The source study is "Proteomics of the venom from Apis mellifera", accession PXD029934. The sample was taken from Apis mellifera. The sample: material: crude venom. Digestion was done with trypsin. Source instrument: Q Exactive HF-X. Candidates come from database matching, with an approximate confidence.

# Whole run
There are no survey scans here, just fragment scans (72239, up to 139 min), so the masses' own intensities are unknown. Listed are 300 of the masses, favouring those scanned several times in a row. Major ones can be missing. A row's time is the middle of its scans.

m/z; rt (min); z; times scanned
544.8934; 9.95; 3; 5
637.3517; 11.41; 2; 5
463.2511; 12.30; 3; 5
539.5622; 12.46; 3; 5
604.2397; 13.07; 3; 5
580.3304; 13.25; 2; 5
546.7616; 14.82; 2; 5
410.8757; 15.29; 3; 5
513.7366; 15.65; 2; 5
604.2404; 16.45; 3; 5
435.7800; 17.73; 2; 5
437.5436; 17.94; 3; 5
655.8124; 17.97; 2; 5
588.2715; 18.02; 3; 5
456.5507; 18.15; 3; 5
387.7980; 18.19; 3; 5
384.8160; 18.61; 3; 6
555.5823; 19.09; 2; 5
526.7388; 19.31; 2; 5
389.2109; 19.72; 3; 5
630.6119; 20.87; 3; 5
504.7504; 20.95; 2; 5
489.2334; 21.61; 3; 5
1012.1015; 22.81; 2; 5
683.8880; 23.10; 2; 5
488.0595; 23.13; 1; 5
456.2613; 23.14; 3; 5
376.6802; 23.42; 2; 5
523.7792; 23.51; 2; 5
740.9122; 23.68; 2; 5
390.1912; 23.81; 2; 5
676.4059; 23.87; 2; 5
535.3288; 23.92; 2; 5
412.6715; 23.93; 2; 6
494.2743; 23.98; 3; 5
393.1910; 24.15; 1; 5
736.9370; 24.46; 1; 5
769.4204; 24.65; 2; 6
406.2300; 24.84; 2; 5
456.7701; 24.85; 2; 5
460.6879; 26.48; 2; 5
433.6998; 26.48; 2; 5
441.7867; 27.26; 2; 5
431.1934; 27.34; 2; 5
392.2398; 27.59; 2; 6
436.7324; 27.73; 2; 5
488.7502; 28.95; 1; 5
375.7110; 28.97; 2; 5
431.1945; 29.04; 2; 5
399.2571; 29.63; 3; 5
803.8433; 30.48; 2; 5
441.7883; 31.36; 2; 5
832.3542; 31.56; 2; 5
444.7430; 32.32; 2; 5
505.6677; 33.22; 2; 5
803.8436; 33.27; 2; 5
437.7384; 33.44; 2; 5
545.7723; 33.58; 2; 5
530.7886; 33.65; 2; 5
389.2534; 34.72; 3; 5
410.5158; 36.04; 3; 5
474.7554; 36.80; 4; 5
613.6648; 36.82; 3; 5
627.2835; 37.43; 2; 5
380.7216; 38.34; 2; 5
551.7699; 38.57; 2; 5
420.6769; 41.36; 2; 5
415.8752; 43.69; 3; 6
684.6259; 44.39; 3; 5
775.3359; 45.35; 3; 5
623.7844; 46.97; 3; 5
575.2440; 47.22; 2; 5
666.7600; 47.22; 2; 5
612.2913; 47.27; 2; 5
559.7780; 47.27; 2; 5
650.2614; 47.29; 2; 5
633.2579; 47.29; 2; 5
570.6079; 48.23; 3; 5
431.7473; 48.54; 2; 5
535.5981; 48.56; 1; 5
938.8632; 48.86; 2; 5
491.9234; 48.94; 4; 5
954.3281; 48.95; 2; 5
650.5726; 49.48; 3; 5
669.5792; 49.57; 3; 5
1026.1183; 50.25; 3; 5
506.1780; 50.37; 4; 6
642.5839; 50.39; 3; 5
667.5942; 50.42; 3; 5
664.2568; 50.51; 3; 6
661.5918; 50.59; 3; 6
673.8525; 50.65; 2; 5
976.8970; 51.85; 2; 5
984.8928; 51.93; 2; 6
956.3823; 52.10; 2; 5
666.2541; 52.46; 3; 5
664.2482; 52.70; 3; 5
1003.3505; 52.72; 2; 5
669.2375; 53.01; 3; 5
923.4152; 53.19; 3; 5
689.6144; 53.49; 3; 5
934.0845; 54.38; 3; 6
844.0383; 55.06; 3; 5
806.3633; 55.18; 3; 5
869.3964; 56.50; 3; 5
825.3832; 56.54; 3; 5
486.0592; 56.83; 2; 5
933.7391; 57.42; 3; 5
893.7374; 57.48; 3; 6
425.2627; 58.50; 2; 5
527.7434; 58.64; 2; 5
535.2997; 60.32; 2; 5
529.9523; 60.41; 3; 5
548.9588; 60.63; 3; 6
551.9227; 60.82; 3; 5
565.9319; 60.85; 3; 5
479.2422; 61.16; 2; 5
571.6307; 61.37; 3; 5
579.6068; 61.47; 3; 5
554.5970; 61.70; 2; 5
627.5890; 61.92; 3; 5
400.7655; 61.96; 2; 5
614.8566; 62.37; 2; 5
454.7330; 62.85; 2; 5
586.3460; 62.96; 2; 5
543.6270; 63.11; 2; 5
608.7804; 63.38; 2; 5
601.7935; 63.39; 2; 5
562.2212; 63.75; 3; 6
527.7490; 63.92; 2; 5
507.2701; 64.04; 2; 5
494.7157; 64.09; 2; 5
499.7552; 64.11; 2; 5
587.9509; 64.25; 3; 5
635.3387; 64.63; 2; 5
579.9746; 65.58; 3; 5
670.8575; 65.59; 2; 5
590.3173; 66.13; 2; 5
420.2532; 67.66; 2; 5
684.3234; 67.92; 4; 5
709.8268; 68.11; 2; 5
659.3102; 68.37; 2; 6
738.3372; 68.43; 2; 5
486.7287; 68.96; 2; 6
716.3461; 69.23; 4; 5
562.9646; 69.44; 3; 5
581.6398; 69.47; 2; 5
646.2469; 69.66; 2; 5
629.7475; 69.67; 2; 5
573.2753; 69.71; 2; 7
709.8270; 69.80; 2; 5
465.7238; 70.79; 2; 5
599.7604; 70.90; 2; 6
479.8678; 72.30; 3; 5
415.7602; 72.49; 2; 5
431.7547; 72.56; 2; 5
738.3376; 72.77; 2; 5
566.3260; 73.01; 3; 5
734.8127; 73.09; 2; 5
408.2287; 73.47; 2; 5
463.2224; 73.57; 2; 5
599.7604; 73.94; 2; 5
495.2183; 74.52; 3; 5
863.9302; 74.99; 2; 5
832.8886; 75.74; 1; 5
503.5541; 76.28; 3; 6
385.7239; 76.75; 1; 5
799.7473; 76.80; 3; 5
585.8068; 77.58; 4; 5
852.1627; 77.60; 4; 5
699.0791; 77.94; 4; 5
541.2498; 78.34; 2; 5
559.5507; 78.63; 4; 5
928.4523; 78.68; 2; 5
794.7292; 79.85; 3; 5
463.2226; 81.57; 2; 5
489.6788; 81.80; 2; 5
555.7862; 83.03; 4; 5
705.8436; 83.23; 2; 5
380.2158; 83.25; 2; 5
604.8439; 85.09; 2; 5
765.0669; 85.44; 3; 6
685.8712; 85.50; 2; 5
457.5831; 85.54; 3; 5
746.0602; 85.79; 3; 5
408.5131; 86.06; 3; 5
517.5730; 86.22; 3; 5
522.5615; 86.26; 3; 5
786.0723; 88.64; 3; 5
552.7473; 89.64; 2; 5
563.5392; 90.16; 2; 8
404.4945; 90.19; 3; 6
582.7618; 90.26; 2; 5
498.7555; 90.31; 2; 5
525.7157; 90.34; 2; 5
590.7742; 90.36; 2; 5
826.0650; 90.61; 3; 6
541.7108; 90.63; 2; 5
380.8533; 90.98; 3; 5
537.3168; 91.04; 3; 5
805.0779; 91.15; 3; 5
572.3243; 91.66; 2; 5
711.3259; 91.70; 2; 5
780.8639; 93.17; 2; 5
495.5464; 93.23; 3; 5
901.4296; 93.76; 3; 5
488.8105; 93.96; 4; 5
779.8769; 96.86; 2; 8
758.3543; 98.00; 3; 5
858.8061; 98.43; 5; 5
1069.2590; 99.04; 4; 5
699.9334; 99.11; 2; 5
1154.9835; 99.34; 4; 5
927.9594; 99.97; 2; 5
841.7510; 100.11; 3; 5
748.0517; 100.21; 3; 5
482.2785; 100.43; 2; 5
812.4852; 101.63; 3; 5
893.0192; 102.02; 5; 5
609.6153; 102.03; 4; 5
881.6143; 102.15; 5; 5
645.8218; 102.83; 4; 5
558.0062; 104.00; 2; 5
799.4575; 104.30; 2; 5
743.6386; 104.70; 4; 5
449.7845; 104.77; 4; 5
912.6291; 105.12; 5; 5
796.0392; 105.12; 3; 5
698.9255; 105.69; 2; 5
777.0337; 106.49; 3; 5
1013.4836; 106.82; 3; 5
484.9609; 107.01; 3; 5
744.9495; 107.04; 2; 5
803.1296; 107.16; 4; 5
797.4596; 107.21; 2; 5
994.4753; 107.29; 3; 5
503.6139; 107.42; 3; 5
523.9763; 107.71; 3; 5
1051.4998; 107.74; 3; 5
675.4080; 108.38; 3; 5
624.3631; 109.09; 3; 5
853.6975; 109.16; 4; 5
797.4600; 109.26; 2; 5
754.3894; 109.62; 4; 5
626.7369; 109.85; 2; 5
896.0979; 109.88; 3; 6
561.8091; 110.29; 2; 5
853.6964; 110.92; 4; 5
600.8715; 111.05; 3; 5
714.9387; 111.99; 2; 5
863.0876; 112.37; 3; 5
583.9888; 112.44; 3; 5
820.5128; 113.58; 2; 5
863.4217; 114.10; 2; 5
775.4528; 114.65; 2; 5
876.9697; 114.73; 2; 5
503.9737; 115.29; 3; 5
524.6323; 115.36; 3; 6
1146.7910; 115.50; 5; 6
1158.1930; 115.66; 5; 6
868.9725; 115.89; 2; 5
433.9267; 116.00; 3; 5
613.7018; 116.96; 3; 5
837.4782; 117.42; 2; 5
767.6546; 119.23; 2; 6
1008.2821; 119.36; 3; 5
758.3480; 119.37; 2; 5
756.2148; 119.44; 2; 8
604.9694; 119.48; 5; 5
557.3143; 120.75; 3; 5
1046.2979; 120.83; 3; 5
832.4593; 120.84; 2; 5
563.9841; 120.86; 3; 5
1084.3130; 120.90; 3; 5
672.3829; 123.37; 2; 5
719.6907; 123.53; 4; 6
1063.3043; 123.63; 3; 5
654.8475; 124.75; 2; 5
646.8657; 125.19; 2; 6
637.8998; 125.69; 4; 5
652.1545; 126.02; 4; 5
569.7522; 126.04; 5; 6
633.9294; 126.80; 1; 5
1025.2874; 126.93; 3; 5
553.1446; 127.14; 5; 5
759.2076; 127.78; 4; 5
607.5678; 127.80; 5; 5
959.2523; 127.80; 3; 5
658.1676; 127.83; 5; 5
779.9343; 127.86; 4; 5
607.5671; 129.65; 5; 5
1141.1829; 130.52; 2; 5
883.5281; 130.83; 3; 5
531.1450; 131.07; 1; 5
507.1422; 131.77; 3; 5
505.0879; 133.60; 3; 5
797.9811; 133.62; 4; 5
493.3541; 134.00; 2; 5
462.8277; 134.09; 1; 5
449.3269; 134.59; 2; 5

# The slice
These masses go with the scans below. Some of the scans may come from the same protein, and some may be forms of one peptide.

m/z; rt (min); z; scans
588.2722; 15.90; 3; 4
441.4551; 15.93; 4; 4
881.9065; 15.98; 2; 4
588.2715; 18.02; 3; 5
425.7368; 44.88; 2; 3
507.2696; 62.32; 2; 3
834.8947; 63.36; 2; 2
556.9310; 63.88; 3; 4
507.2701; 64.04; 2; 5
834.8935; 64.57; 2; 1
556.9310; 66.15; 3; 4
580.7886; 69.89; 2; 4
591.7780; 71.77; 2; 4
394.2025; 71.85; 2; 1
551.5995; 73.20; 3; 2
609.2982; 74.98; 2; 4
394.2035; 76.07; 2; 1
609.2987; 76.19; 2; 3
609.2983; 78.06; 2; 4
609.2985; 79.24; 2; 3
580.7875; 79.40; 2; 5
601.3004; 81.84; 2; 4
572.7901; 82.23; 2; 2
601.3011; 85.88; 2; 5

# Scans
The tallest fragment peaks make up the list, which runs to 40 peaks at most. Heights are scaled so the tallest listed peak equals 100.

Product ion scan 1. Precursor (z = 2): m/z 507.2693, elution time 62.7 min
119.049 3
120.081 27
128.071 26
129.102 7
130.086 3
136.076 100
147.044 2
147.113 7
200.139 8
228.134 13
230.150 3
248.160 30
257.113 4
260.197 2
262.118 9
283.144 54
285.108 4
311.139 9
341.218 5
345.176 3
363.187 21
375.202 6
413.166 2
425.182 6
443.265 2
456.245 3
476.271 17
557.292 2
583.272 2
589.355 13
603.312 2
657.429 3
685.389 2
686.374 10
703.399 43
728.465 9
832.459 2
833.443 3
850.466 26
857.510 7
Leading candidate: YFNLIDTK (confidence 0.99)
Protein: Phospholipase A2 (P00630)
Ion assignments: immonium Y = 136.076 | a2 = 283.144 | y6 = 703.399 | y2 = 248.160 | immonium F = 120.081 | y7 = 850.466 | y3 = 363.187 | y4 = 476.271 | y5 = 589.355 | NL internal = 228.134 | y6-NH3 = 686.374 | FN internal = 262.118 | b2 = 311.139 | NL-CO internal = 200.139 | y1 = 147.113 | y1-H2O = 129.102 | b3 = 425.182 | FNL internal = 375.202 | NLI internal = 341.218 | y1-NH3 = 130.086 | y3-H2O = 345.176 | y2-H2O = 230.150 | y7-NH3 = 833.443 | NLID internal = 456.245 | y6-H2O = 685.389 | y7-H2O = 832.459

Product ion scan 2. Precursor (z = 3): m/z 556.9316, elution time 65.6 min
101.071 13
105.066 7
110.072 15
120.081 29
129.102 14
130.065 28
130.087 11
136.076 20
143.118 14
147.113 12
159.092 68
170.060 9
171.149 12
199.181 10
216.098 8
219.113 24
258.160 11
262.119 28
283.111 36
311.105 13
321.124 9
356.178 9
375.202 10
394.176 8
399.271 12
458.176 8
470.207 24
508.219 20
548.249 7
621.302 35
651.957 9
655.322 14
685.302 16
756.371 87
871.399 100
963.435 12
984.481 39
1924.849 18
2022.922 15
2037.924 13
Leading candidate: M(+15.99)YFNLIDTK(+57.02)C(+57.02)YK (confidence 0.90)
Protein: Phospholipase A2 (P00630)
Ion assignments: y6 = 871.399 | y5 = 756.371 | y7 = 984.481 | a2 = 283.111 | b5-CH4SO = 621.302 | immonium F = 120.081 | FN internal = 262.119 | y3 = 470.207 | b4-CH4SO = 508.219 | immonium Y = 136.076 | b5 = 685.302 | y1-H2O = 129.102 | y4 = 655.322 | b2 = 311.105 | y1 = 147.113 | y1-NH3 = 130.087 | FNL internal = 375.202 | b3 = 458.176 | b3-CH4SO = 394.176

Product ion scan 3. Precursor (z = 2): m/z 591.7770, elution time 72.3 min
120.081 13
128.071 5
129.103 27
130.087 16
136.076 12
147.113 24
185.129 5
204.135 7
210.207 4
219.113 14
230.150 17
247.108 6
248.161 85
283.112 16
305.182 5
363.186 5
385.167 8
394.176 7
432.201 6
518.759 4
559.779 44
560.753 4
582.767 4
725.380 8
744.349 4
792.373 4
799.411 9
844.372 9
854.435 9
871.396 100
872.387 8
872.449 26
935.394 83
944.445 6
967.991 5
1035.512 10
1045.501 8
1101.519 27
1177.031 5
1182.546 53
Leading candidate: M(+15.99)YFNLIDTK plus a sodium ion in place of a proton (+21.982 Da), site not determined (confidence 0.90)
Protein: Phospholipase A2 (P00630)
Ion assignments: b7-CH4SO = 871.396 | y2 = 248.161 | b7 = 935.394 | parent = 1182.546 | parent-CH4SO++ = 559.779 | y1-H2O = 129.103 | y7 = 872.449 | y1 = 147.113 | y2-H2O = 230.150 | y1-NH3 = 130.087 | a2 = 283.112 | immonium F = 120.081 | immonium Y = 136.076 | y8 = 1035.512 | y7-H2O = 854.435 | y6 = 725.380 | y3 = 385.167 | b3-CH4SO = 394.176 | b2-CH4SO = 247.108 | parent-H2O++ = 582.767

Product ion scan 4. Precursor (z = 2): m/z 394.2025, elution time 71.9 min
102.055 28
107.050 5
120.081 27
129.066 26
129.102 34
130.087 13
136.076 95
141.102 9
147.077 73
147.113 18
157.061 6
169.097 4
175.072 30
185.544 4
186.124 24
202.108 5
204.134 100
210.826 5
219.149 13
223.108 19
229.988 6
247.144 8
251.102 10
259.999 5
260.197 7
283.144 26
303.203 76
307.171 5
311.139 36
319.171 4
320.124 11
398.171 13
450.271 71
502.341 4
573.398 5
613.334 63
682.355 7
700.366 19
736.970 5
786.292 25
Leading candidate: SSYFVGK (confidence 0.99)
Protein: Phospholipase A2 (P00630)
Ion assignments: y2 = 204.134 | immonium Y = 136.076 | y3 = 303.203 | a2 = 147.077 | y4 = 450.271 | y5 = 613.334 | YF internal = 311.139 | y1-H2O = 129.102 | b2 = 175.072 | immonium F = 120.081 | YF-CO internal = 283.144 | y2-H2O = 186.124 | y6 = 700.366 | SY-CO internal = 223.108 | y1 = 147.113 | FV-CO internal = 219.149 | y1-NH3 = 130.087 | SYF internal = 398.171 | b3-H2O = 320.124 | SY internal = 251.102 | FV internal = 247.144 | y6-H2O = 682.355 | b2-H2O = 157.061 | y5++ = 307.171

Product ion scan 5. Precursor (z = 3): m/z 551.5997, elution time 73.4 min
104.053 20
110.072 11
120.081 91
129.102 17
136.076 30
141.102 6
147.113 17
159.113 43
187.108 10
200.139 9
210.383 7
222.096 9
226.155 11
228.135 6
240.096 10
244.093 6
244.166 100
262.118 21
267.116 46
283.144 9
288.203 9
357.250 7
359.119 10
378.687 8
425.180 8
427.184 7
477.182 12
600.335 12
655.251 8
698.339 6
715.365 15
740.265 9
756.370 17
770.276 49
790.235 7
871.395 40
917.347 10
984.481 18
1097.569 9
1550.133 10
Leading candidate: MYFNLIDTK(+57.02)C(+57.02)YK (confidence 0.40) or something unlisted (confidence 0.60)
Protein: Phospholipase A2 (P00630), if the peptide is right
Ion assignments: immonium F = 120.081 | a2 = 267.116 | y6 = 871.395 | immonium Y = 136.076 | immonium M = 104.053 | y7 = 984.481 | y1 = 147.113 | y1-H2O = 129.102 | y5 = 756.370 | y8 = 1097.569 | YFN internal = 425.180 | y5++ = 378.687

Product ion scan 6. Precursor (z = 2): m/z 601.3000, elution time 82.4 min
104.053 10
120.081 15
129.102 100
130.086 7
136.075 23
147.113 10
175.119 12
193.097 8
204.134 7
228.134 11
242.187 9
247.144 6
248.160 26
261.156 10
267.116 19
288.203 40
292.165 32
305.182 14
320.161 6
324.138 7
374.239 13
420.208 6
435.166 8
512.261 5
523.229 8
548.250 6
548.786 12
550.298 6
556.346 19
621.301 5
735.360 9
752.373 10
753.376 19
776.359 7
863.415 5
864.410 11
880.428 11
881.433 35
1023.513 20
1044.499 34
Leading candidate: MYFNLID(+57.02)TK (confidence 0.25) or (+57.02)-MYFNLIDTK (confidence 0.10) or something unlisted (confidence 0.65)
The doubt is over which residue is modified.
Protein: Phospholipase A2 (P00630), if the peptide is right
Ion assignments (best match): y1-H2O = 129.102 | y2 = 248.160 | immonium Y = 136.075 | a2 = 267.116 | immonium F = 120.081 | y1 = 147.113 | immonium M = 104.053 | y1-NH3 = 130.086 | y3 = 420.208

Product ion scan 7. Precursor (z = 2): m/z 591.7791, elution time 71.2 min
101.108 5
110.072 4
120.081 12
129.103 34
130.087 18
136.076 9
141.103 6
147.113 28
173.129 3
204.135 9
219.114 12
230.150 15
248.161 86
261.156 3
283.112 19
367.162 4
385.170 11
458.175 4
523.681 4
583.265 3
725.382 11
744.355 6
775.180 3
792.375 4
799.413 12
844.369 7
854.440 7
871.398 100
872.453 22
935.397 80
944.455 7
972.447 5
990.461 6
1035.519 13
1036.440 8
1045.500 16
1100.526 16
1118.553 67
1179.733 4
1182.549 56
Same precursor as scan 3. Recurring here: that scan's b7, y1, y2, y3, y6, y7 and y8.
Leading candidate: M(+15.99)YFNLIDTK with a sodium ion in place of a proton (+21.982 Da); the site is not settled (confidence 0.90)
Protein: Phospholipase A2 (P00630)
Ion assignments: b7-CH4SO = 871.398 | y2 = 248.161 | b7 = 935.397 | parent = 1182.549 | y1-H2O = 129.103 | y1 = 147.113 | y7 = 872.453 | a2 = 283.112 | y1-NH3 = 130.087 | y2-H2O = 230.150 | y8 = 1035.519 | immonium F = 120.081 | y3 = 385.170 | y6 = 725.382 | immonium Y = 136.076 | b8 = 1036.440 | y7-H2O = 854.440 | immonium K = 101.108 | b8-CH4SO = 972.447 | b3 = 458.175 | y3-H2O = 367.162 | parent-NH3++ = 583.265

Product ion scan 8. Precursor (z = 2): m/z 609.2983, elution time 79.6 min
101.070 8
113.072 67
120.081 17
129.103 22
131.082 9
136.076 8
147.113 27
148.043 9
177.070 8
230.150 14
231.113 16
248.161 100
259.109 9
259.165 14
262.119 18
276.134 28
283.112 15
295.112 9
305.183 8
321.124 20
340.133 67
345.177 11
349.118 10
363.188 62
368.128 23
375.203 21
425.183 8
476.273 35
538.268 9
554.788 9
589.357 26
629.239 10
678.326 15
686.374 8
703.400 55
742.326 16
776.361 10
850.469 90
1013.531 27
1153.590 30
Relative to scan 1, this peptide measures about 204.06 Da heavier. Recurring here: scan 1's y1, y2, y3, y4, y5, y6 and y7. Shifted by that mass: that scan's b3 to 629.239 (b4 here).
Leading candidate: (+57.02)-M(+15.99)YFNLIDTK (confidence 0.90)
Protein: Phospholipase A2 (P00630)
Ion assignments: y2 = 248.161 | y7 = 850.469 | a2 = 340.133 | y3 = 363.188 | y6 = 703.400 | y4 = 476.273 | y1 = 147.113 | y8 = 1013.531 | y5 = 589.357 | b2 = 368.128 | y1-H2O = 129.103 | FNL internal = 375.203 | FN internal = 262.119 | immonium F = 120.081 | b5 = 742.326 | b5-CH4SO = 678.326 | y2-H2O = 230.150 | y3-H2O = 345.177 | b4 = 629.239 | YFNL internal = 538.268 | y6-NH3 = 686.374 | immonium Y = 136.076 | YFN internal = 425.183 | a1 = 177.070

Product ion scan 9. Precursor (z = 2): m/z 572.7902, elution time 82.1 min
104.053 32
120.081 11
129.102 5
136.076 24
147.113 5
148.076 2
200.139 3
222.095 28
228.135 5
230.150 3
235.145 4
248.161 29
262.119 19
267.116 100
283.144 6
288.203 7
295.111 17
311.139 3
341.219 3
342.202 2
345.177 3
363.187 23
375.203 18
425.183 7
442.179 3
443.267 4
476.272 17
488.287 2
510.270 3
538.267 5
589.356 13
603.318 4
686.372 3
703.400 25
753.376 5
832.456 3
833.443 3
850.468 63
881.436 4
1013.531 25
Against scan 8, this peptide measures about 73.02 Da lighter. The peaks in common include scan 8's y1, y2, y3, y4, y5, y6, y7 and y8. Moved by the same mass: that scan's b2 to 295.111.
Leading candidate: MYFNLIDTK (confidence 0.99)
Protein: Phospholipase A2 (P00630)
Ion assignments: a2 = 267.116 | y7 = 850.468 | immonium M = 104.053 | y2 = 248.161 | y6 = 703.400 | y8 = 1013.531 | immonium Y = 136.076 | y3 = 363.187 | FN internal = 262.119 | FNL internal = 375.203 | b2 = 295.111 | y4 = 476.272 | y5 = 589.356 | immonium F = 120.081 | YFN internal = 425.183 | YF-CO internal = 283.144 | y1 = 147.113 | YFNL internal = 538.267 | y1-H2O = 129.102 | NL internal = 228.135 | y3-H2O = 345.177 | b3 = 442.179 | NL-CO internal = 200.139 | y6-NH3 = 686.372 | y2-H2O = 230.150 | NLI internal = 341.219 | y7-H2O = 832.456 | y7-NH3 = 833.443 | YF internal = 311.139 | FNLI internal = 488.287 | LID internal = 342.202

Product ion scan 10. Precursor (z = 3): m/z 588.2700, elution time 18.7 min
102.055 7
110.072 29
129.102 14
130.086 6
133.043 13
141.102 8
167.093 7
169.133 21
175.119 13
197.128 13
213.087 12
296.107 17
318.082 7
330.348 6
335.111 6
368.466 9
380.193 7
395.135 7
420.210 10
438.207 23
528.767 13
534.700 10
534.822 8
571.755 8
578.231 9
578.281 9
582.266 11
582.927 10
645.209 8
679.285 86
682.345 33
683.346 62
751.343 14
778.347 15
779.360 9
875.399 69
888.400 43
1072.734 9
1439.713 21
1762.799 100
Leading candidate: (+57.02)-C(+57.02)YKLEHPVTGC(+57.02)GER (confidence 0.30) or C(+57.02)YK(+57.02)LEHPVTGC(+57.02)GER (confidence 0.25) or C(+57.02)YKLE(+57.02)HPVTGC(+57.02)GER (confidence 0.20) or something unlisted (confidence 0.25)
The doubt is over which residue is modified.
Protein: Phospholipase A2 (P00630), if the peptide is right
Ion assignments (best match): parent = 1762.799 | y6 = 679.285 | y8 = 875.399 | b6 = 888.400 | immonium H = 110.072 | y8++ = 438.207 | y7 = 778.347 | b5 = 751.343 | immonium C(cam) = 133.043 | y1 = 175.119 | parent-H2O+++ = 582.266 | y5 = 578.231 | LEH internal = 380.193 | immonium E = 102.055

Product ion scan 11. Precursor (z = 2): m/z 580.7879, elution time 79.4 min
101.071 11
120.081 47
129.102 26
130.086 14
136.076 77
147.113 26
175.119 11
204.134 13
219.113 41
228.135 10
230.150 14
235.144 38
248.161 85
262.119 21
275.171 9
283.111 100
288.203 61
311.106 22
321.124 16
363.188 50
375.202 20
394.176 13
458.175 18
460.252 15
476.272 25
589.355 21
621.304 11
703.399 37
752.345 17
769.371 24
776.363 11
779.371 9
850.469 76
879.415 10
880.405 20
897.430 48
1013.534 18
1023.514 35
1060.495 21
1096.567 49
Compared with scan 8, the neutral mass is about 57.02 Da lighter. The peaks in common include scan 8's y1, y2, y3, y4, y5, y6, y7 and y8. Moved by the same mass: that scan's b2 to 311.106.
Leading candidate: M(+15.99)YFNLIDTK (confidence 0.99)
Protein: Phospholipase A2 (P00630)
Ion assignments: a2 = 283.111 | y2 = 248.161 | immonium Y = 136.076 | y7 = 850.469 | y3 = 363.188 | immonium F = 120.081 | y6 = 703.399 | y1-H2O = 129.102 | y1 = 147.113 | y4 = 476.272 | b2 = 311.106 | y5 = 589.355 | FN internal = 262.119 | FNL internal = 375.202 | b3 = 458.175 | y8 = 1013.534 | y2-H2O = 230.150 | y1-NH3 = 130.086 | b3-CH4SO = 394.176 | b5-CH4SO = 621.304 | NL internal = 228.135

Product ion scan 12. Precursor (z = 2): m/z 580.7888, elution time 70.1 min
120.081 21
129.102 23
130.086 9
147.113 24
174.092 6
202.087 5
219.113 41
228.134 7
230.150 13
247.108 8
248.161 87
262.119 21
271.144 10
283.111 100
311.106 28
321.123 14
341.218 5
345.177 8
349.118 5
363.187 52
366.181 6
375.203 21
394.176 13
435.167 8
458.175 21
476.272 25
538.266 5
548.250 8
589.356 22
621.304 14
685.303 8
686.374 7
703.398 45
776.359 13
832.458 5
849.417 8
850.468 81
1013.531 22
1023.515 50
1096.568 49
The same precursor as scan 11, but 9 min earlier. Recurring here: that scan's y1, y2, y3, y4, y5, y6, y7 and y8.
Leading candidate: M(+15.99)YFNLIDTK (confidence 0.99)
Protein: Phospholipase A2 (P00630)
Ion assignments: a2 = 283.111 | y2 = 248.161 | y7 = 850.468 | y3 = 363.187 | y6 = 703.398 | b2 = 311.106 | y4 = 476.272 | y1 = 147.113 | y1-H2O = 129.102 | y5 = 589.356 | y8 = 1013.531 | FN internal = 262.119 | FNL internal = 375.203 | b3 = 458.175 | immonium F = 120.081 | b5-CH4SO = 621.304 | b3-CH4SO = 394.176 | y2-H2O = 230.150 | y1-NH3 = 130.086 | b2-CH4SO = 247.108 | b5 = 685.303 | b7-CH4SO = 849.417 | y3-H2O = 345.177 | NL internal = 228.134 | y6-NH3 = 686.374 | NLI internal = 341.218 | y7-H2O = 832.458 | YFNL internal = 538.266

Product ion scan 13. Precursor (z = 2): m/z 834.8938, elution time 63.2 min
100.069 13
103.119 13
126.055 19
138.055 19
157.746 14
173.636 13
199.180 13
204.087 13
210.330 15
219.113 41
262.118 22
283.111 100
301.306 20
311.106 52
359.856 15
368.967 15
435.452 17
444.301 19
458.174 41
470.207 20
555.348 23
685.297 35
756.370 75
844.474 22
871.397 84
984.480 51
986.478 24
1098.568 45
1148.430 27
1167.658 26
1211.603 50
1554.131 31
The same neutral mass as scan 2, in a different charge state, but 2 min earlier. The peaks in common include that scan's b2, b3, b5, y3, y5, y6 and y7.
Leading candidate: M(+15.99)YFNLIDTK(+57.02)C(+57.02)YK (confidence 0.75) or something unlisted (confidence 0.25)
Protein: Phospholipase A2 (P00630), if the peptide is right
Ion assignments: a2 = 283.111 | y6 = 871.397 | y5 = 756.370 | b2 = 311.106 | y7 = 984.480 | y9 = 1211.603 | b3 = 458.174 | b5 = 685.297 | FN internal = 262.118 | y3 = 470.207

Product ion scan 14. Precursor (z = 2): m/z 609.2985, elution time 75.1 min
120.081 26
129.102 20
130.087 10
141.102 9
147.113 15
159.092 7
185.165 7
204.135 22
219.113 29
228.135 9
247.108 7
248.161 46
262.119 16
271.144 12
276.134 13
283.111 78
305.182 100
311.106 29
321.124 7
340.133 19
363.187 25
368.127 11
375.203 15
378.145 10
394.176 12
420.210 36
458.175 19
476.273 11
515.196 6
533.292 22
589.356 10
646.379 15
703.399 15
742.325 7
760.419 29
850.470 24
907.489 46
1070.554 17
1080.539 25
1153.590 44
Leading candidate: M(+15.99)YFNLID(+57.02)TK (confidence 0.40) or (+57.02)-M(+15.99)YFNLIDTK (confidence 0.10) or something unlisted (confidence 0.50)
The doubt is over which residue is modified.
Protein: Phospholipase A2 (P00630), if the peptide is right
Ion assignments (best match): a2 = 283.111 | y2 = 248.161 | y7 = 907.489 | y3 = 420.210 | b2 = 311.106 | y6 = 760.419 | immonium F = 120.081 | y4 = 533.292 | y1-H2O = 129.102 | b3 = 458.175 | y8 = 1070.554 | FN internal = 262.119 | FNL internal = 375.203 | y5 = 646.379 | y1 = 147.113 | b3-CH4SO = 394.176 | y1-NH3 = 130.087 | NL internal = 228.135 | b2-CH4SO = 247.108

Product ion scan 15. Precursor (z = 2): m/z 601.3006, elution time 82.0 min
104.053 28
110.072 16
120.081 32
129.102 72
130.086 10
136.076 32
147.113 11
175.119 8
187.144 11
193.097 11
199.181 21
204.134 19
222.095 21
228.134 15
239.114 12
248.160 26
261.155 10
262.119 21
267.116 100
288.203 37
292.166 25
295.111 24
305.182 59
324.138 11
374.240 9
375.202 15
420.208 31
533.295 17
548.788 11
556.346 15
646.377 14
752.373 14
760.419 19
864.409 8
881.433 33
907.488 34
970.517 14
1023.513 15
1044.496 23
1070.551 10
Relative to scan 9, this peptide measures about 57.02 Da heavier. The peaks in common include scan 9's b2, y1 and y2. Shifted by that mass: scan 9's y3 to 420.208, y4 to 533.295, y5 to 646.377, y6 to 760.419, y7 to 907.488.
Leading candidate: MYFNLID(+57.02)TK (confidence 0.70) or something unlisted (confidence 0.30)
Protein: Phospholipase A2 (P00630), if the peptide is right
Ion assignments: a2 = 267.116 | y1-H2O = 129.102 | y7 = 907.488 | immonium Y = 136.076 | immonium F = 120.081 | y3 = 420.208 | immonium M = 104.053 | y2 = 248.160 | b2 = 295.111 | FN internal = 262.119 | y6 = 760.419 | y4 = 533.295 | NL internal = 228.134 | FNL internal = 375.202 | y5 = 646.377 | y1 = 147.113 | y8 = 1070.551 | y1-NH3 = 130.086

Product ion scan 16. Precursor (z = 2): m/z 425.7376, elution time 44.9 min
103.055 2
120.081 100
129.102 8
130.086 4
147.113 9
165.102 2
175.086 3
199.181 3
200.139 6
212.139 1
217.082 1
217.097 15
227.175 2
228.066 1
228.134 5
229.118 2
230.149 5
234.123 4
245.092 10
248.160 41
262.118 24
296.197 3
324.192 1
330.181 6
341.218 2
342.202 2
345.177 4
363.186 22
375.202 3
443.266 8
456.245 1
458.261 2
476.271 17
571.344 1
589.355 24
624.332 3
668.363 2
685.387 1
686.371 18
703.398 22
Relative to scan 1, the neutral mass is about 163.06 Da lighter. Shared peaks include scan 1's y1, y2, y3, y4, y5 and y6. Shifted by that mass: that scan's b3 to 262.118 (b2 here).
Leading candidate: FNLIDTK (confidence 0.99)
Protein: Phospholipase A2 (P00630)
Ion assignments: immonium F = 120.081 | y2 = 248.160 | b2 = 262.118 | y5 = 589.355 | y6 = 703.398 | y3 = 363.186 | y6-NH3 = 686.371 | y4 = 476.271 | b2-NH3 = 245.092 | y1 = 147.113 | y1-H2O = 129.102 | NL-CO internal = 200.139 | NL internal = 228.134 | y2-H2O = 230.149 | y1-NH3 = 130.086 | y3-H2O = 345.177 | a2 = 234.123 | b3 = 375.202 | LI-CO internal = 199.181 | LID internal = 342.202 | LI internal = 227.175 | y4-H2O = 458.261 | ID internal = 229.118 | NLI internal = 341.218 | y5-H2O = 571.344 | y6-H2O = 685.387 | DT internal = 217.082 | NLID internal = 456.245

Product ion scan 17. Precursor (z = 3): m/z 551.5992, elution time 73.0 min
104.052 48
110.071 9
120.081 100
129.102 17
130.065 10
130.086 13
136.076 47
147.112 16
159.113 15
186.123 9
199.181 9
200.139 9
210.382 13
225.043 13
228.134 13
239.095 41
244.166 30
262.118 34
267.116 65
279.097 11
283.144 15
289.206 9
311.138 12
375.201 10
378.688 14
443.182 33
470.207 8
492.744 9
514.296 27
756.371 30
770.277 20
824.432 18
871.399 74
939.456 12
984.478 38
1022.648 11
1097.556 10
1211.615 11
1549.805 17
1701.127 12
Against scan 2, this peptide measures about 16.00 Da lighter. Shared peaks include that scan's y1, y3, y5, y6 and y7.
Leading candidate: MYFNLIDTK(+57.02)C(+57.02)YK (confidence 0.75) or something unlisted (confidence 0.25)
Protein: Phospholipase A2 (P00630), if the peptide is right
Ion assignments: immonium F = 120.081 | y6 = 871.399 | a2 = 267.116 | immonium M = 104.052 | immonium Y = 136.076 | y7 = 984.478 | FN internal = 262.118 | y5 = 756.371 | y1-H2O = 129.102 | y1 = 147.112 | YF-CO internal = 283.144 | y5++ = 378.688 | y1-NH3 = 130.086 | NL internal = 228.134 | YF internal = 311.138 | y9 = 1211.615 | y8 = 1097.556 | FNL internal = 375.201 | y7++ = 492.744 | NL-CO internal = 200.139 | y3 = 470.207

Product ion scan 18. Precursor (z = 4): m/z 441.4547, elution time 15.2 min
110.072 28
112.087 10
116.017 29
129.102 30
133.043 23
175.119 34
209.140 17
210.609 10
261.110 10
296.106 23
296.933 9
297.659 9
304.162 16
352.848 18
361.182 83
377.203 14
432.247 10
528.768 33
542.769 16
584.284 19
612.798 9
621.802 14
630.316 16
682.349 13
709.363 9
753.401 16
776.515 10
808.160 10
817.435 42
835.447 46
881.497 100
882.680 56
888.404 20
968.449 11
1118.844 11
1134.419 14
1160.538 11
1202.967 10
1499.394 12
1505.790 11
Leading candidate: (+57.02)-C(+57.02)YKLEHPVTGC(+57.02)GER (confidence 0.25) or C(+57.02)YKLEH(+57.02)PVTGC(+57.02)GER (confidence 0.05) or C(+57.02)YK(+57.02)LEHPVTGC(+57.02)GER (confidence 0.05) or something unlisted (confidence 0.65)
The doubt is over which residue is modified.
Protein: Phospholipase A2 (P00630), if the peptide is right
Ion assignments (best match): y3 = 361.182 | y1 = 175.119 | immonium H = 110.072 | immonium C(cam) = 133.043 | b6 = 888.404 | b9-H2O++ = 584.284 | y2 = 304.162 | b8++ = 542.769 | b10++ = 621.802 | y4++ = 261.110 | immonium R-NH3 = 112.087 | b10-H2O++ = 612.798

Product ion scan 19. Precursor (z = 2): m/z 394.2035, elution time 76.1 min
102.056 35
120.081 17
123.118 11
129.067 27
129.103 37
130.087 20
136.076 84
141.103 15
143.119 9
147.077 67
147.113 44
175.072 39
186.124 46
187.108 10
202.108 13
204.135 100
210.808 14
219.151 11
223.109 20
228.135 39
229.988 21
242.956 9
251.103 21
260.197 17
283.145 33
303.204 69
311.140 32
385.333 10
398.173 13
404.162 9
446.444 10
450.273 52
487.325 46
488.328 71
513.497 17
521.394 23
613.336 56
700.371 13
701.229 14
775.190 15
Same precursor as scan 4, but 4 min later. Shared peaks include that scan's b2, y1, y2, y3, y4, y5 and y6.
Leading candidate: SSYFVGK (confidence 0.99)
Protein: Phospholipase A2 (P00630)
Ion assignments: y2 = 204.135 | immonium Y = 136.076 | y3 = 303.204 | a2 = 147.077 | y5 = 613.336 | y4 = 450.273 | y2-H2O = 186.124 | y1 = 147.113 | b2 = 175.072 | y1-H2O = 129.103 | YF-CO internal = 283.145 | YF internal = 311.140 | SY internal = 251.103 | y1-NH3 = 130.087 | SY-CO internal = 223.109 | immonium F = 120.081 | SYF internal = 398.173 | y6 = 700.371 | y2-NH3 = 187.108

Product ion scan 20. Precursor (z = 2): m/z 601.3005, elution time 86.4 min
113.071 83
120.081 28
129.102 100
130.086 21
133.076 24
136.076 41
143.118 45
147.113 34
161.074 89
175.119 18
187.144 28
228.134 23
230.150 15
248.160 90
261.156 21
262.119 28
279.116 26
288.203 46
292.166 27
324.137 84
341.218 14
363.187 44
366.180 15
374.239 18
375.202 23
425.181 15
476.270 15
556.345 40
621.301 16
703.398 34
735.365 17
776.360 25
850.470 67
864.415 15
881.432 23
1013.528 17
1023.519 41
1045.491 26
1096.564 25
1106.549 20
Compared with scan 9, this peptide measures about 57.02 Da heavier. Recurring here: scan 9's y1, y2, y3, y4, y6, y7 and y8.
Leading candidate: (+57.02)-MYFNLIDTK (confidence 0.85) or M(+57.02)YFNLIDTK (confidence 0.05)
The doubt is over which residue is modified.
Protein: Phospholipase A2 (P00630)
Ion assignments (best match): y1-H2O = 129.102 | y2 = 248.160 | a1 = 161.074 | a2 = 324.137 | y7 = 850.470 | y3 = 363.187 | immonium Y = 136.076 | y1 = 147.113 | y6 = 703.398 | FN internal = 262.119 | immonium F = 120.081 | FNL internal = 375.202 | NL internal = 228.134 | y1-NH3 = 130.086 | y8 = 1013.528 | y2-H2O = 230.150 | y4 = 476.270 | YFN internal = 425.181 | NLI internal = 341.218

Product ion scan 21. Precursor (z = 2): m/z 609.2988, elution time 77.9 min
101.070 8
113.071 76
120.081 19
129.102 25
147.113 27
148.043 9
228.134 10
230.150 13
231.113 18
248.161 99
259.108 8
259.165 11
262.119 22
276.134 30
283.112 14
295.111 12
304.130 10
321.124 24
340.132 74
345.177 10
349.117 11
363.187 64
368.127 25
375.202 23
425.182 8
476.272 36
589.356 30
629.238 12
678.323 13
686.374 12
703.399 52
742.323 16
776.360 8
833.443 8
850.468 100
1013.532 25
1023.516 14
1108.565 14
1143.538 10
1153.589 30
Same precursor as scan 8, but 2 min earlier. Shared peaks include that scan's y1, y2, y3, y4, y5, y6, y7 and y8.
Leading candidate: (+57.02)-M(+15.99)YFNLIDTK (confidence 0.90)
Protein: Phospholipase A2 (P00630)
Ion assignments: y7 = 850.468 | y2 = 248.161 | a2 = 340.132 | y3 = 363.187 | y6 = 703.399 | y4 = 476.272 | y5 = 589.356 | y1 = 147.113 | y8 = 1013.532 | y1-H2O = 129.102 | b2 = 368.127 | FNL internal = 375.202 | FN internal = 262.119 | immonium F = 120.081 | b5 = 742.323 | b5-CH4SO = 678.323 | y2-H2O = 230.150 | y6-NH3 = 686.374 | b4 = 629.238 | NL internal = 228.134 | b2-CH4SO = 304.130 | y3-H2O = 345.177 | y7-NH3 = 833.443 | YFN internal = 425.182

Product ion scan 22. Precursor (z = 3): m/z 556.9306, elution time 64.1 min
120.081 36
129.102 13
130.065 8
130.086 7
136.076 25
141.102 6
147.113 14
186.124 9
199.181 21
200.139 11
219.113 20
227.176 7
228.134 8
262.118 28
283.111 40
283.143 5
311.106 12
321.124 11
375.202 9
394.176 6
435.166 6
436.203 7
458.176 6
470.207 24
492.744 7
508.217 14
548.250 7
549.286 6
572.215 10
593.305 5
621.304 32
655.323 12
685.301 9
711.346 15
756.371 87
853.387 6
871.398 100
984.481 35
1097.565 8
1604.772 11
Same precursor as scan 2, but 2 min earlier. Recurring here: scan 2's b3, b5, y1, y3, y4, y5, y6 and y7.
Leading candidate: M(+15.99)YFNLIDTK(+57.02)C(+57.02)YK (confidence 0.90)
Protein: Phospholipase A2 (P00630)
Ion assignments: y6 = 871.398 | y5 = 756.371 | a2 = 283.111 | immonium F = 120.081 | y7 = 984.481 | b5-CH4SO = 621.304 | FN internal = 262.118 | immonium Y = 136.076 | y3 = 470.207 | LI-CO internal = 199.181 | b4-CH4SO = 508.217 | y1 = 147.113 | y1-H2O = 129.102 | b2 = 311.106 | y4 = 655.323 | NL-CO internal = 200.139 | b4 = 572.215 | b5 = 685.301 | FNL internal = 375.202 | NL internal = 228.134 | y8 = 1097.565 | LI internal = 227.176 | y6++ = 436.203 | y1-NH3 = 130.086 | y7++ = 492.744 | b3-CH4SO = 394.176 | y6-H2O = 853.387 | b3 = 458.176 | y8++ = 549.286

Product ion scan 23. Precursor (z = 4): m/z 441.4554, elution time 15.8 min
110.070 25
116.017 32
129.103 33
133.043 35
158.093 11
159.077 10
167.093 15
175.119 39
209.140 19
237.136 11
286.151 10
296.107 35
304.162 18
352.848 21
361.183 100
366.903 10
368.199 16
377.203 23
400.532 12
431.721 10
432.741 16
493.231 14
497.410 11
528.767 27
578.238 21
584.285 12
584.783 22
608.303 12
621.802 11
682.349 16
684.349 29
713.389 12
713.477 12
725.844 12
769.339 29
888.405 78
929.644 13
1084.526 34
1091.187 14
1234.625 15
Leading candidate: (+57.02)-C(+57.02)YKLEHPVTGC(+57.02)GER (confidence 0.55) or C(+57.02)YKLEH(+57.02)PVTGC(+57.02)GER (confidence 0.10) or C(+57.02)YK(+57.02)LEHPVTGC(+57.02)GER (confidence 0.05) or something unlisted (confidence 0.30)
The doubt is over which residue is modified.
Protein: Phospholipase A2 (P00630), if the peptide is right
Ion assignments (best match): y3 = 361.183 | b6 = 888.405 | y1 = 175.119 | immonium C(cam) = 133.043 | b8 = 1084.526 | immonium H = 110.070 | b9-NH3++ = 584.783 | y5 = 578.238 | y2 = 304.162 | b7++ = 493.231 | b9-H2O++ = 584.285 | b10++ = 621.802 | y1-NH3 = 158.093 | y2-H2O = 286.151 | TG internal = 159.077

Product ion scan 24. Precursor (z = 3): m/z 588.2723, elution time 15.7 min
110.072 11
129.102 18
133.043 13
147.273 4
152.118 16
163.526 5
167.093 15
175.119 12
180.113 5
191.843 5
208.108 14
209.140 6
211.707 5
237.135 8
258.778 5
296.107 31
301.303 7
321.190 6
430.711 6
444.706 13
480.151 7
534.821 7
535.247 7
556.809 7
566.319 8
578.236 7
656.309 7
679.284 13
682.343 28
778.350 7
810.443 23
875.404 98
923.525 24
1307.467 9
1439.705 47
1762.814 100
Leading candidate: C(+57.02)YKLEH(+57.02)PVTGC(+57.02)GER (confidence 0.70) or something unlisted (confidence 0.30)
Protein: Phospholipase A2 (P00630), if the peptide is right
Ion assignments: y8 = 875.404 | y12 = 1439.705 | a2 = 296.107 | y6 = 679.284 | b6++ = 444.706 | a1 = 133.043 | y1 = 175.119 | immonium H = 110.072 | y7 = 778.350 | y5 = 578.236 | y9++ = 535.247 | y11++ = 656.309

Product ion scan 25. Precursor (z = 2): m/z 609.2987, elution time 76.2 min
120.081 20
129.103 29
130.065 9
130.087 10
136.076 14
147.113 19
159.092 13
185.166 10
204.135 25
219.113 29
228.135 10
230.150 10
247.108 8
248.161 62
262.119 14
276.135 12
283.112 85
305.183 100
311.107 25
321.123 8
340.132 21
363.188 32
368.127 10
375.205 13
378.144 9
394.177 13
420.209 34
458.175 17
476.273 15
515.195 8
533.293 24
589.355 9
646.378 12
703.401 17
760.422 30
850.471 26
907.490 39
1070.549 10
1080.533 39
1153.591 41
Compared with scan 12, this peptide measures about 57.02 Da heavier. Shared peaks include scan 12's b2, b3, y1 and y2. Moved by the same mass: that scan's y3 to 420.209, y4 to 533.293, y5 to 646.378, y6 to 760.422, y7 to 907.490.
Leading candidate: M(+15.99)YFNLID(+57.02)TK (confidence 0.70) or something unlisted (confidence 0.30)
Protein: Phospholipase A2 (P00630), if the peptide is right
Ion assignments: a2 = 283.112 | y2 = 248.161 | y7 = 907.490 | y3 = 420.209 | y6 = 760.422 | y1-H2O = 129.103 | b2 = 311.107 | y4 = 533.293 | immonium F = 120.081 | y1 = 147.113 | b3 = 458.175 | immonium Y = 136.076 | FN internal = 262.119 | FNL internal = 375.205 | b3-CH4SO = 394.177 | y5 = 646.378 | NL internal = 228.135 | y8 = 1070.549 | y2-H2O = 230.150 | y1-NH3 = 130.087 | b2-CH4SO = 247.108

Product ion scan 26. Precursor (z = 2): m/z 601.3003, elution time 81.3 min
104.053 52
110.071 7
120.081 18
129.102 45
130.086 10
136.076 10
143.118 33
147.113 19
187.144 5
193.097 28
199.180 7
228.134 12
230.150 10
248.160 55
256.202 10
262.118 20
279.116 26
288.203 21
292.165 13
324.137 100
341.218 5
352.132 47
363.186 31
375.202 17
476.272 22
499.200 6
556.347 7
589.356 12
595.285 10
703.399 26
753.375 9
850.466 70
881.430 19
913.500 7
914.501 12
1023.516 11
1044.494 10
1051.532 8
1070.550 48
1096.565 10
Leading candidate: (+57.02)-MYFNLIDTK (confidence 0.35) or M(+57.02)YFNLIDTK (confidence 0.05) or something unlisted (confidence 0.60)
The doubt is over which residue is modified.
Protein: Phospholipase A2 (P00630), if the peptide is right
Ion assignments (best match): a2 = 324.137 | y7 = 850.466 | y2 = 248.160 | immonium M = 104.053 | b2 = 352.132 | y1-H2O = 129.102 | y3 = 363.186 | y6 = 703.399 | y4 = 476.272 | FN internal = 262.118 | y1 = 147.113 | immonium F = 120.081 | FNL internal = 375.202 | y5 = 589.356 | NL internal = 228.134 | y1-NH3 = 130.086 | immonium Y = 136.076 | y2-H2O = 230.150 | b3 = 499.200 | NLI internal = 341.218

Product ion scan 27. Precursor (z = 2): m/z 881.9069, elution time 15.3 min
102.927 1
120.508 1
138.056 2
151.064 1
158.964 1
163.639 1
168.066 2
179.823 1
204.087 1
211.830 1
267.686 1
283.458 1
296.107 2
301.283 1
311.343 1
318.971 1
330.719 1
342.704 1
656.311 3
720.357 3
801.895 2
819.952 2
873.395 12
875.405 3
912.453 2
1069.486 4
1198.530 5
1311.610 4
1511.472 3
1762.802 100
Leading candidate: C(+57.02)YKLEH(+57.02)PVTGC(+57.02)GER (confidence 0.40) or something unlisted (confidence 0.60)
Protein: Phospholipase A2 (P00630), if the peptide is right
Ion assignments: parent = 1762.802 | parent-NH3++ = 873.395 | y10 = 1198.530 | y11 = 1311.610 | y9 = 1069.486 | y12++ = 720.357 | y11++ = 656.311 | y8 = 875.405 | a2 = 296.107 | y13++ = 801.895

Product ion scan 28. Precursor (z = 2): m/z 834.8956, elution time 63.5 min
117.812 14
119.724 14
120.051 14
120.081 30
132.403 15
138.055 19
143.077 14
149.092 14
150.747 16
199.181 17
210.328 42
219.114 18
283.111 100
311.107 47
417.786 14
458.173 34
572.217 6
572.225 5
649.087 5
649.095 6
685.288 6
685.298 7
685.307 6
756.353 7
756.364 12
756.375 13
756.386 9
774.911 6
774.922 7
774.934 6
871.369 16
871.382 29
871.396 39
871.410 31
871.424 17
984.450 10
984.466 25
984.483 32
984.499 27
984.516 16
The same neutral mass as scan 2, at another charge, but 2 min earlier. The peaks in common include scan 2's b2, b3, b5, y5, y6 and y7.
Leading candidate: M(+15.99)YFNLIDTK(+57.02)C(+57.02)YK (confidence 0.70) or something unlisted (confidence 0.30)
Protein: Phospholipase A2 (P00630), if the peptide is right
Ion assignments: a2 = 283.111 | b2 = 311.107 | y6 = 871.396 | b3 = 458.173 | y7 = 984.483 | immonium F = 120.081 | y5 = 756.375 | b5 = 685.298 | b4 = 572.217

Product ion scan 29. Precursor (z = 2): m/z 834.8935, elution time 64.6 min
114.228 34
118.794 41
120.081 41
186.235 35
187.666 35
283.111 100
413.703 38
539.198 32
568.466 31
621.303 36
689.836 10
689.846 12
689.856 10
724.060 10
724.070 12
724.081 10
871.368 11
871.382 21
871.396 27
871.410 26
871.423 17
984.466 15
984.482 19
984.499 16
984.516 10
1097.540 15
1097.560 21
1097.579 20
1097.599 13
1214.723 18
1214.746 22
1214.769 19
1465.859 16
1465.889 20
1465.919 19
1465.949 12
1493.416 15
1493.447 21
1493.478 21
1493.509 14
Leading candidate: M(+15.99)YFNLIDTK(+57.02)C(+57.02)YK (confidence 0.25) or M(+15.99)YFNLID(+57.02)TKC(+57.02)YK (confidence 0.15) or something unlisted (confidence 0.60)
The doubt is over which residue is modified.
Protein: Phospholipase A2 (P00630), if the peptide is right
Ion assignments (best match): a2 = 283.111 | immonium F = 120.081 | b5-CH4SO = 621.303 | y6 = 871.396 | y8 = 1097.560 | y7 = 984.482

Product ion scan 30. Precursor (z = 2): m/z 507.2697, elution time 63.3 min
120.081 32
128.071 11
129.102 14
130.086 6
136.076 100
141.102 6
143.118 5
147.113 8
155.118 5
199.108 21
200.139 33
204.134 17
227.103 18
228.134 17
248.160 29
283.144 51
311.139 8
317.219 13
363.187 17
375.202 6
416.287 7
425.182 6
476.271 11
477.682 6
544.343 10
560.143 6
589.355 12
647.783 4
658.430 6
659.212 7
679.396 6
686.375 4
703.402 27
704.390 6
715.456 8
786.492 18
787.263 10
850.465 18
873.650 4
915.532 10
The same precursor as scan 1. The peaks in common include scan 1's b3, y1, y2, y3, y4, y5, y6 and y7.
Leading candidate: YFNLIDTK (confidence 0.99)
Protein: Phospholipase A2 (P00630)
Ion assignments: immonium Y = 136.076 | a2 = 283.144 | NL-CO internal = 200.139 | immonium F = 120.081 | y2 = 248.160 | y6 = 703.402 | y7 = 850.465 | NL internal = 228.134 | y3 = 363.187 | y1-H2O = 129.102 | y5 = 589.355 | y4 = 476.271 | b2 = 311.139 | y1 = 147.113 | FNL internal = 375.202 | b3 = 425.182 | y1-NH3 = 130.086 | y6-NH3 = 686.375

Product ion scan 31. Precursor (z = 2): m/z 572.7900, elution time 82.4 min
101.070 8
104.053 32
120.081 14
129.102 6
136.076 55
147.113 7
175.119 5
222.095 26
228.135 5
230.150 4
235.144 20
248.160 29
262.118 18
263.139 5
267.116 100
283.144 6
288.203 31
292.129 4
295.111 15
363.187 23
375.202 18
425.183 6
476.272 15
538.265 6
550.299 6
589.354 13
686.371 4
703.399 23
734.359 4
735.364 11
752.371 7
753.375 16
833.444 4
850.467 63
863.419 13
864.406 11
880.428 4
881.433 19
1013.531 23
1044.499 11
The same precursor as scan 9 and at about the same time. Recurring here: scan 9's y1, y2, y3, y4, y5, y6, y7 and y8.
Leading candidate: MYFNLIDTK (confidence 0.99)
Protein: Phospholipase A2 (P00630)
Ion assignments: a2 = 267.116 | y7 = 850.467 | immonium Y = 136.076 | immonium M = 104.053 | y2 = 248.160 | y8 = 1013.531 | y3 = 363.187 | y6 = 703.399 | FN internal = 262.118 | FNL internal = 375.202 | y4 = 476.272 | b2 = 295.111 | immonium F = 120.081 | y5 = 589.354 | y1 = 147.113 | y1-H2O = 129.102 | YFN internal = 425.183 | YFNL internal = 538.265 | NL internal = 228.135 | y7-NH3 = 833.444 | y2-H2O = 230.150 | y6-NH3 = 686.371

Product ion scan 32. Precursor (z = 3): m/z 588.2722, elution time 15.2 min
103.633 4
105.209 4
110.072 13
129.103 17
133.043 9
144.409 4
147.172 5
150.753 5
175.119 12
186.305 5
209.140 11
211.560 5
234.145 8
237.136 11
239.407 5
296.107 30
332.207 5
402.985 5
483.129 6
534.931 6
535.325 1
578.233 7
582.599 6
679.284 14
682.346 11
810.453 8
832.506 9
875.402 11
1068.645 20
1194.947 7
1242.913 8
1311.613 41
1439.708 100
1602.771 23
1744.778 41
Leading candidate: C(+57.02)YKLEH(+57.02)PVTGC(+57.02)GER (confidence 0.40) or C(+57.02)YKLE(+57.02)HPVTGC(+57.02)GER (confidence 0.20) or C(+57.02)YK(+57.02)LEHPVTGC(+57.02)GER (confidence 0.05) or something unlisted (confidence 0.35)
The doubt is over which residue is modified.
Protein: Phospholipase A2 (P00630), if the peptide is right
Ion assignments (best match): y12 = 1439.708 | y11 = 1311.613 | a2 = 296.107 | y13 = 1602.771 | y6 = 679.284 | immonium H = 110.072 | y1 = 175.119 | y8 = 875.402 | a1 = 133.043 | y5 = 578.233 | parent-NH3+++ = 582.599 | y13+++ = 534.931

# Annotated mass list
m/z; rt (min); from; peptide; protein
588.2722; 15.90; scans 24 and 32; C(+57.02)YKLEH(+57.02)PVTGC(+57.02)GER (uncertain); Phospholipase A2 (P00630), if the peptide is right
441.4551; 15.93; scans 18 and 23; (+57.02)-C(+57.02)YKLEHPVTGC(+57.02)GER (uncertain); Phospholipase A2 (P00630), if the peptide is right
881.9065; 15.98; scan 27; C(+57.02)YKLEH(+57.02)PVTGC(+57.02)GER (only a guess); Phospholipase A2 (P00630), if the peptide is right
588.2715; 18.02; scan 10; (+57.02)-C(+57.02)YKLEHPVTGC(+57.02)GER (only a guess); Phospholipase A2 (P00630), if the peptide is right
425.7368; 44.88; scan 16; FNLIDTK; Phospholipase A2 (P00630)
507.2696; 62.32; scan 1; YFNLIDTK; Phospholipase A2 (P00630)
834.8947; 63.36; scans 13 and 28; M(+15.99)YFNLIDTK(+57.02)C(+57.02)YK (uncertain); Phospholipase A2 (P00630), if the peptide is right
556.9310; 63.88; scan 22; M(+15.99)YFNLIDTK(+57.02)C(+57.02)YK; Phospholipase A2 (P00630)
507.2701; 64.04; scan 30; YFNLIDTK; Phospholipase A2 (P00630)
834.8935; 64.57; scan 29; M(+15.99)YFNLIDTK(+57.02)C(+57.02)YK (only a guess); Phospholipase A2 (P00630), if the peptide is right
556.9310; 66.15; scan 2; M(+15.99)YFNLIDTK(+57.02)C(+57.02)YK; Phospholipase A2 (P00630)
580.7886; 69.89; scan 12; M(+15.99)YFNLIDTK; Phospholipase A2 (P00630)
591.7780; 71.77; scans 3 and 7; M(+15.99)YFNLIDTK, carrying a sodium ion in place of a proton (+21.982 Da) at an undetermined site; Phospholipase A2 (P00630)
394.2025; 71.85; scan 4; SSYFVGK; Phospholipase A2 (P00630)
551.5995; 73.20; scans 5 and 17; MYFNLIDTK(+57.02)C(+57.02)YK (uncertain); Phospholipase A2 (P00630), if the peptide is right
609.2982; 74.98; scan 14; M(+15.99)YFNLID(+57.02)TK (only a guess); Phospholipase A2 (P00630), if the peptide is right
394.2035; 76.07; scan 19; SSYFVGK; Phospholipase A2 (P00630)
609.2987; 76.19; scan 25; M(+15.99)YFNLID(+57.02)TK (uncertain); Phospholipase A2 (P00630), if the peptide is right
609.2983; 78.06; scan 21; (+57.02)-M(+15.99)YFNLIDTK; Phospholipase A2 (P00630)
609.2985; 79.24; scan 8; (+57.02)-M(+15.99)YFNLIDTK; Phospholipase A2 (P00630)
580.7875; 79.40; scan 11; M(+15.99)YFNLIDTK; Phospholipase A2 (P00630)
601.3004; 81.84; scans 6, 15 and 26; MYFNLID(+57.02)TK (uncertain); Phospholipase A2 (P00630), if the peptide is right
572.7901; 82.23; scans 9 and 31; MYFNLIDTK; Phospholipase A2 (P00630)
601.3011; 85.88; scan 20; (+57.02)-MYFNLIDTK (site uncertain); Phospholipase A2 (P00630)

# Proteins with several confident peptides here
- Scans 1, 2, 3, 4, 7, 8, 9, 11, 12, 16, 19, 20, 21, 22, 30 and 31: 5 peptides of Phospholipase A2 (P00630). These scans cover residues 112-130 of its 167 residues. Scans 5, 6, 10, 13, 14, 15, 17, 18, 23, 24, 25, 26, 27, 28, 29 and 32 may belong here too.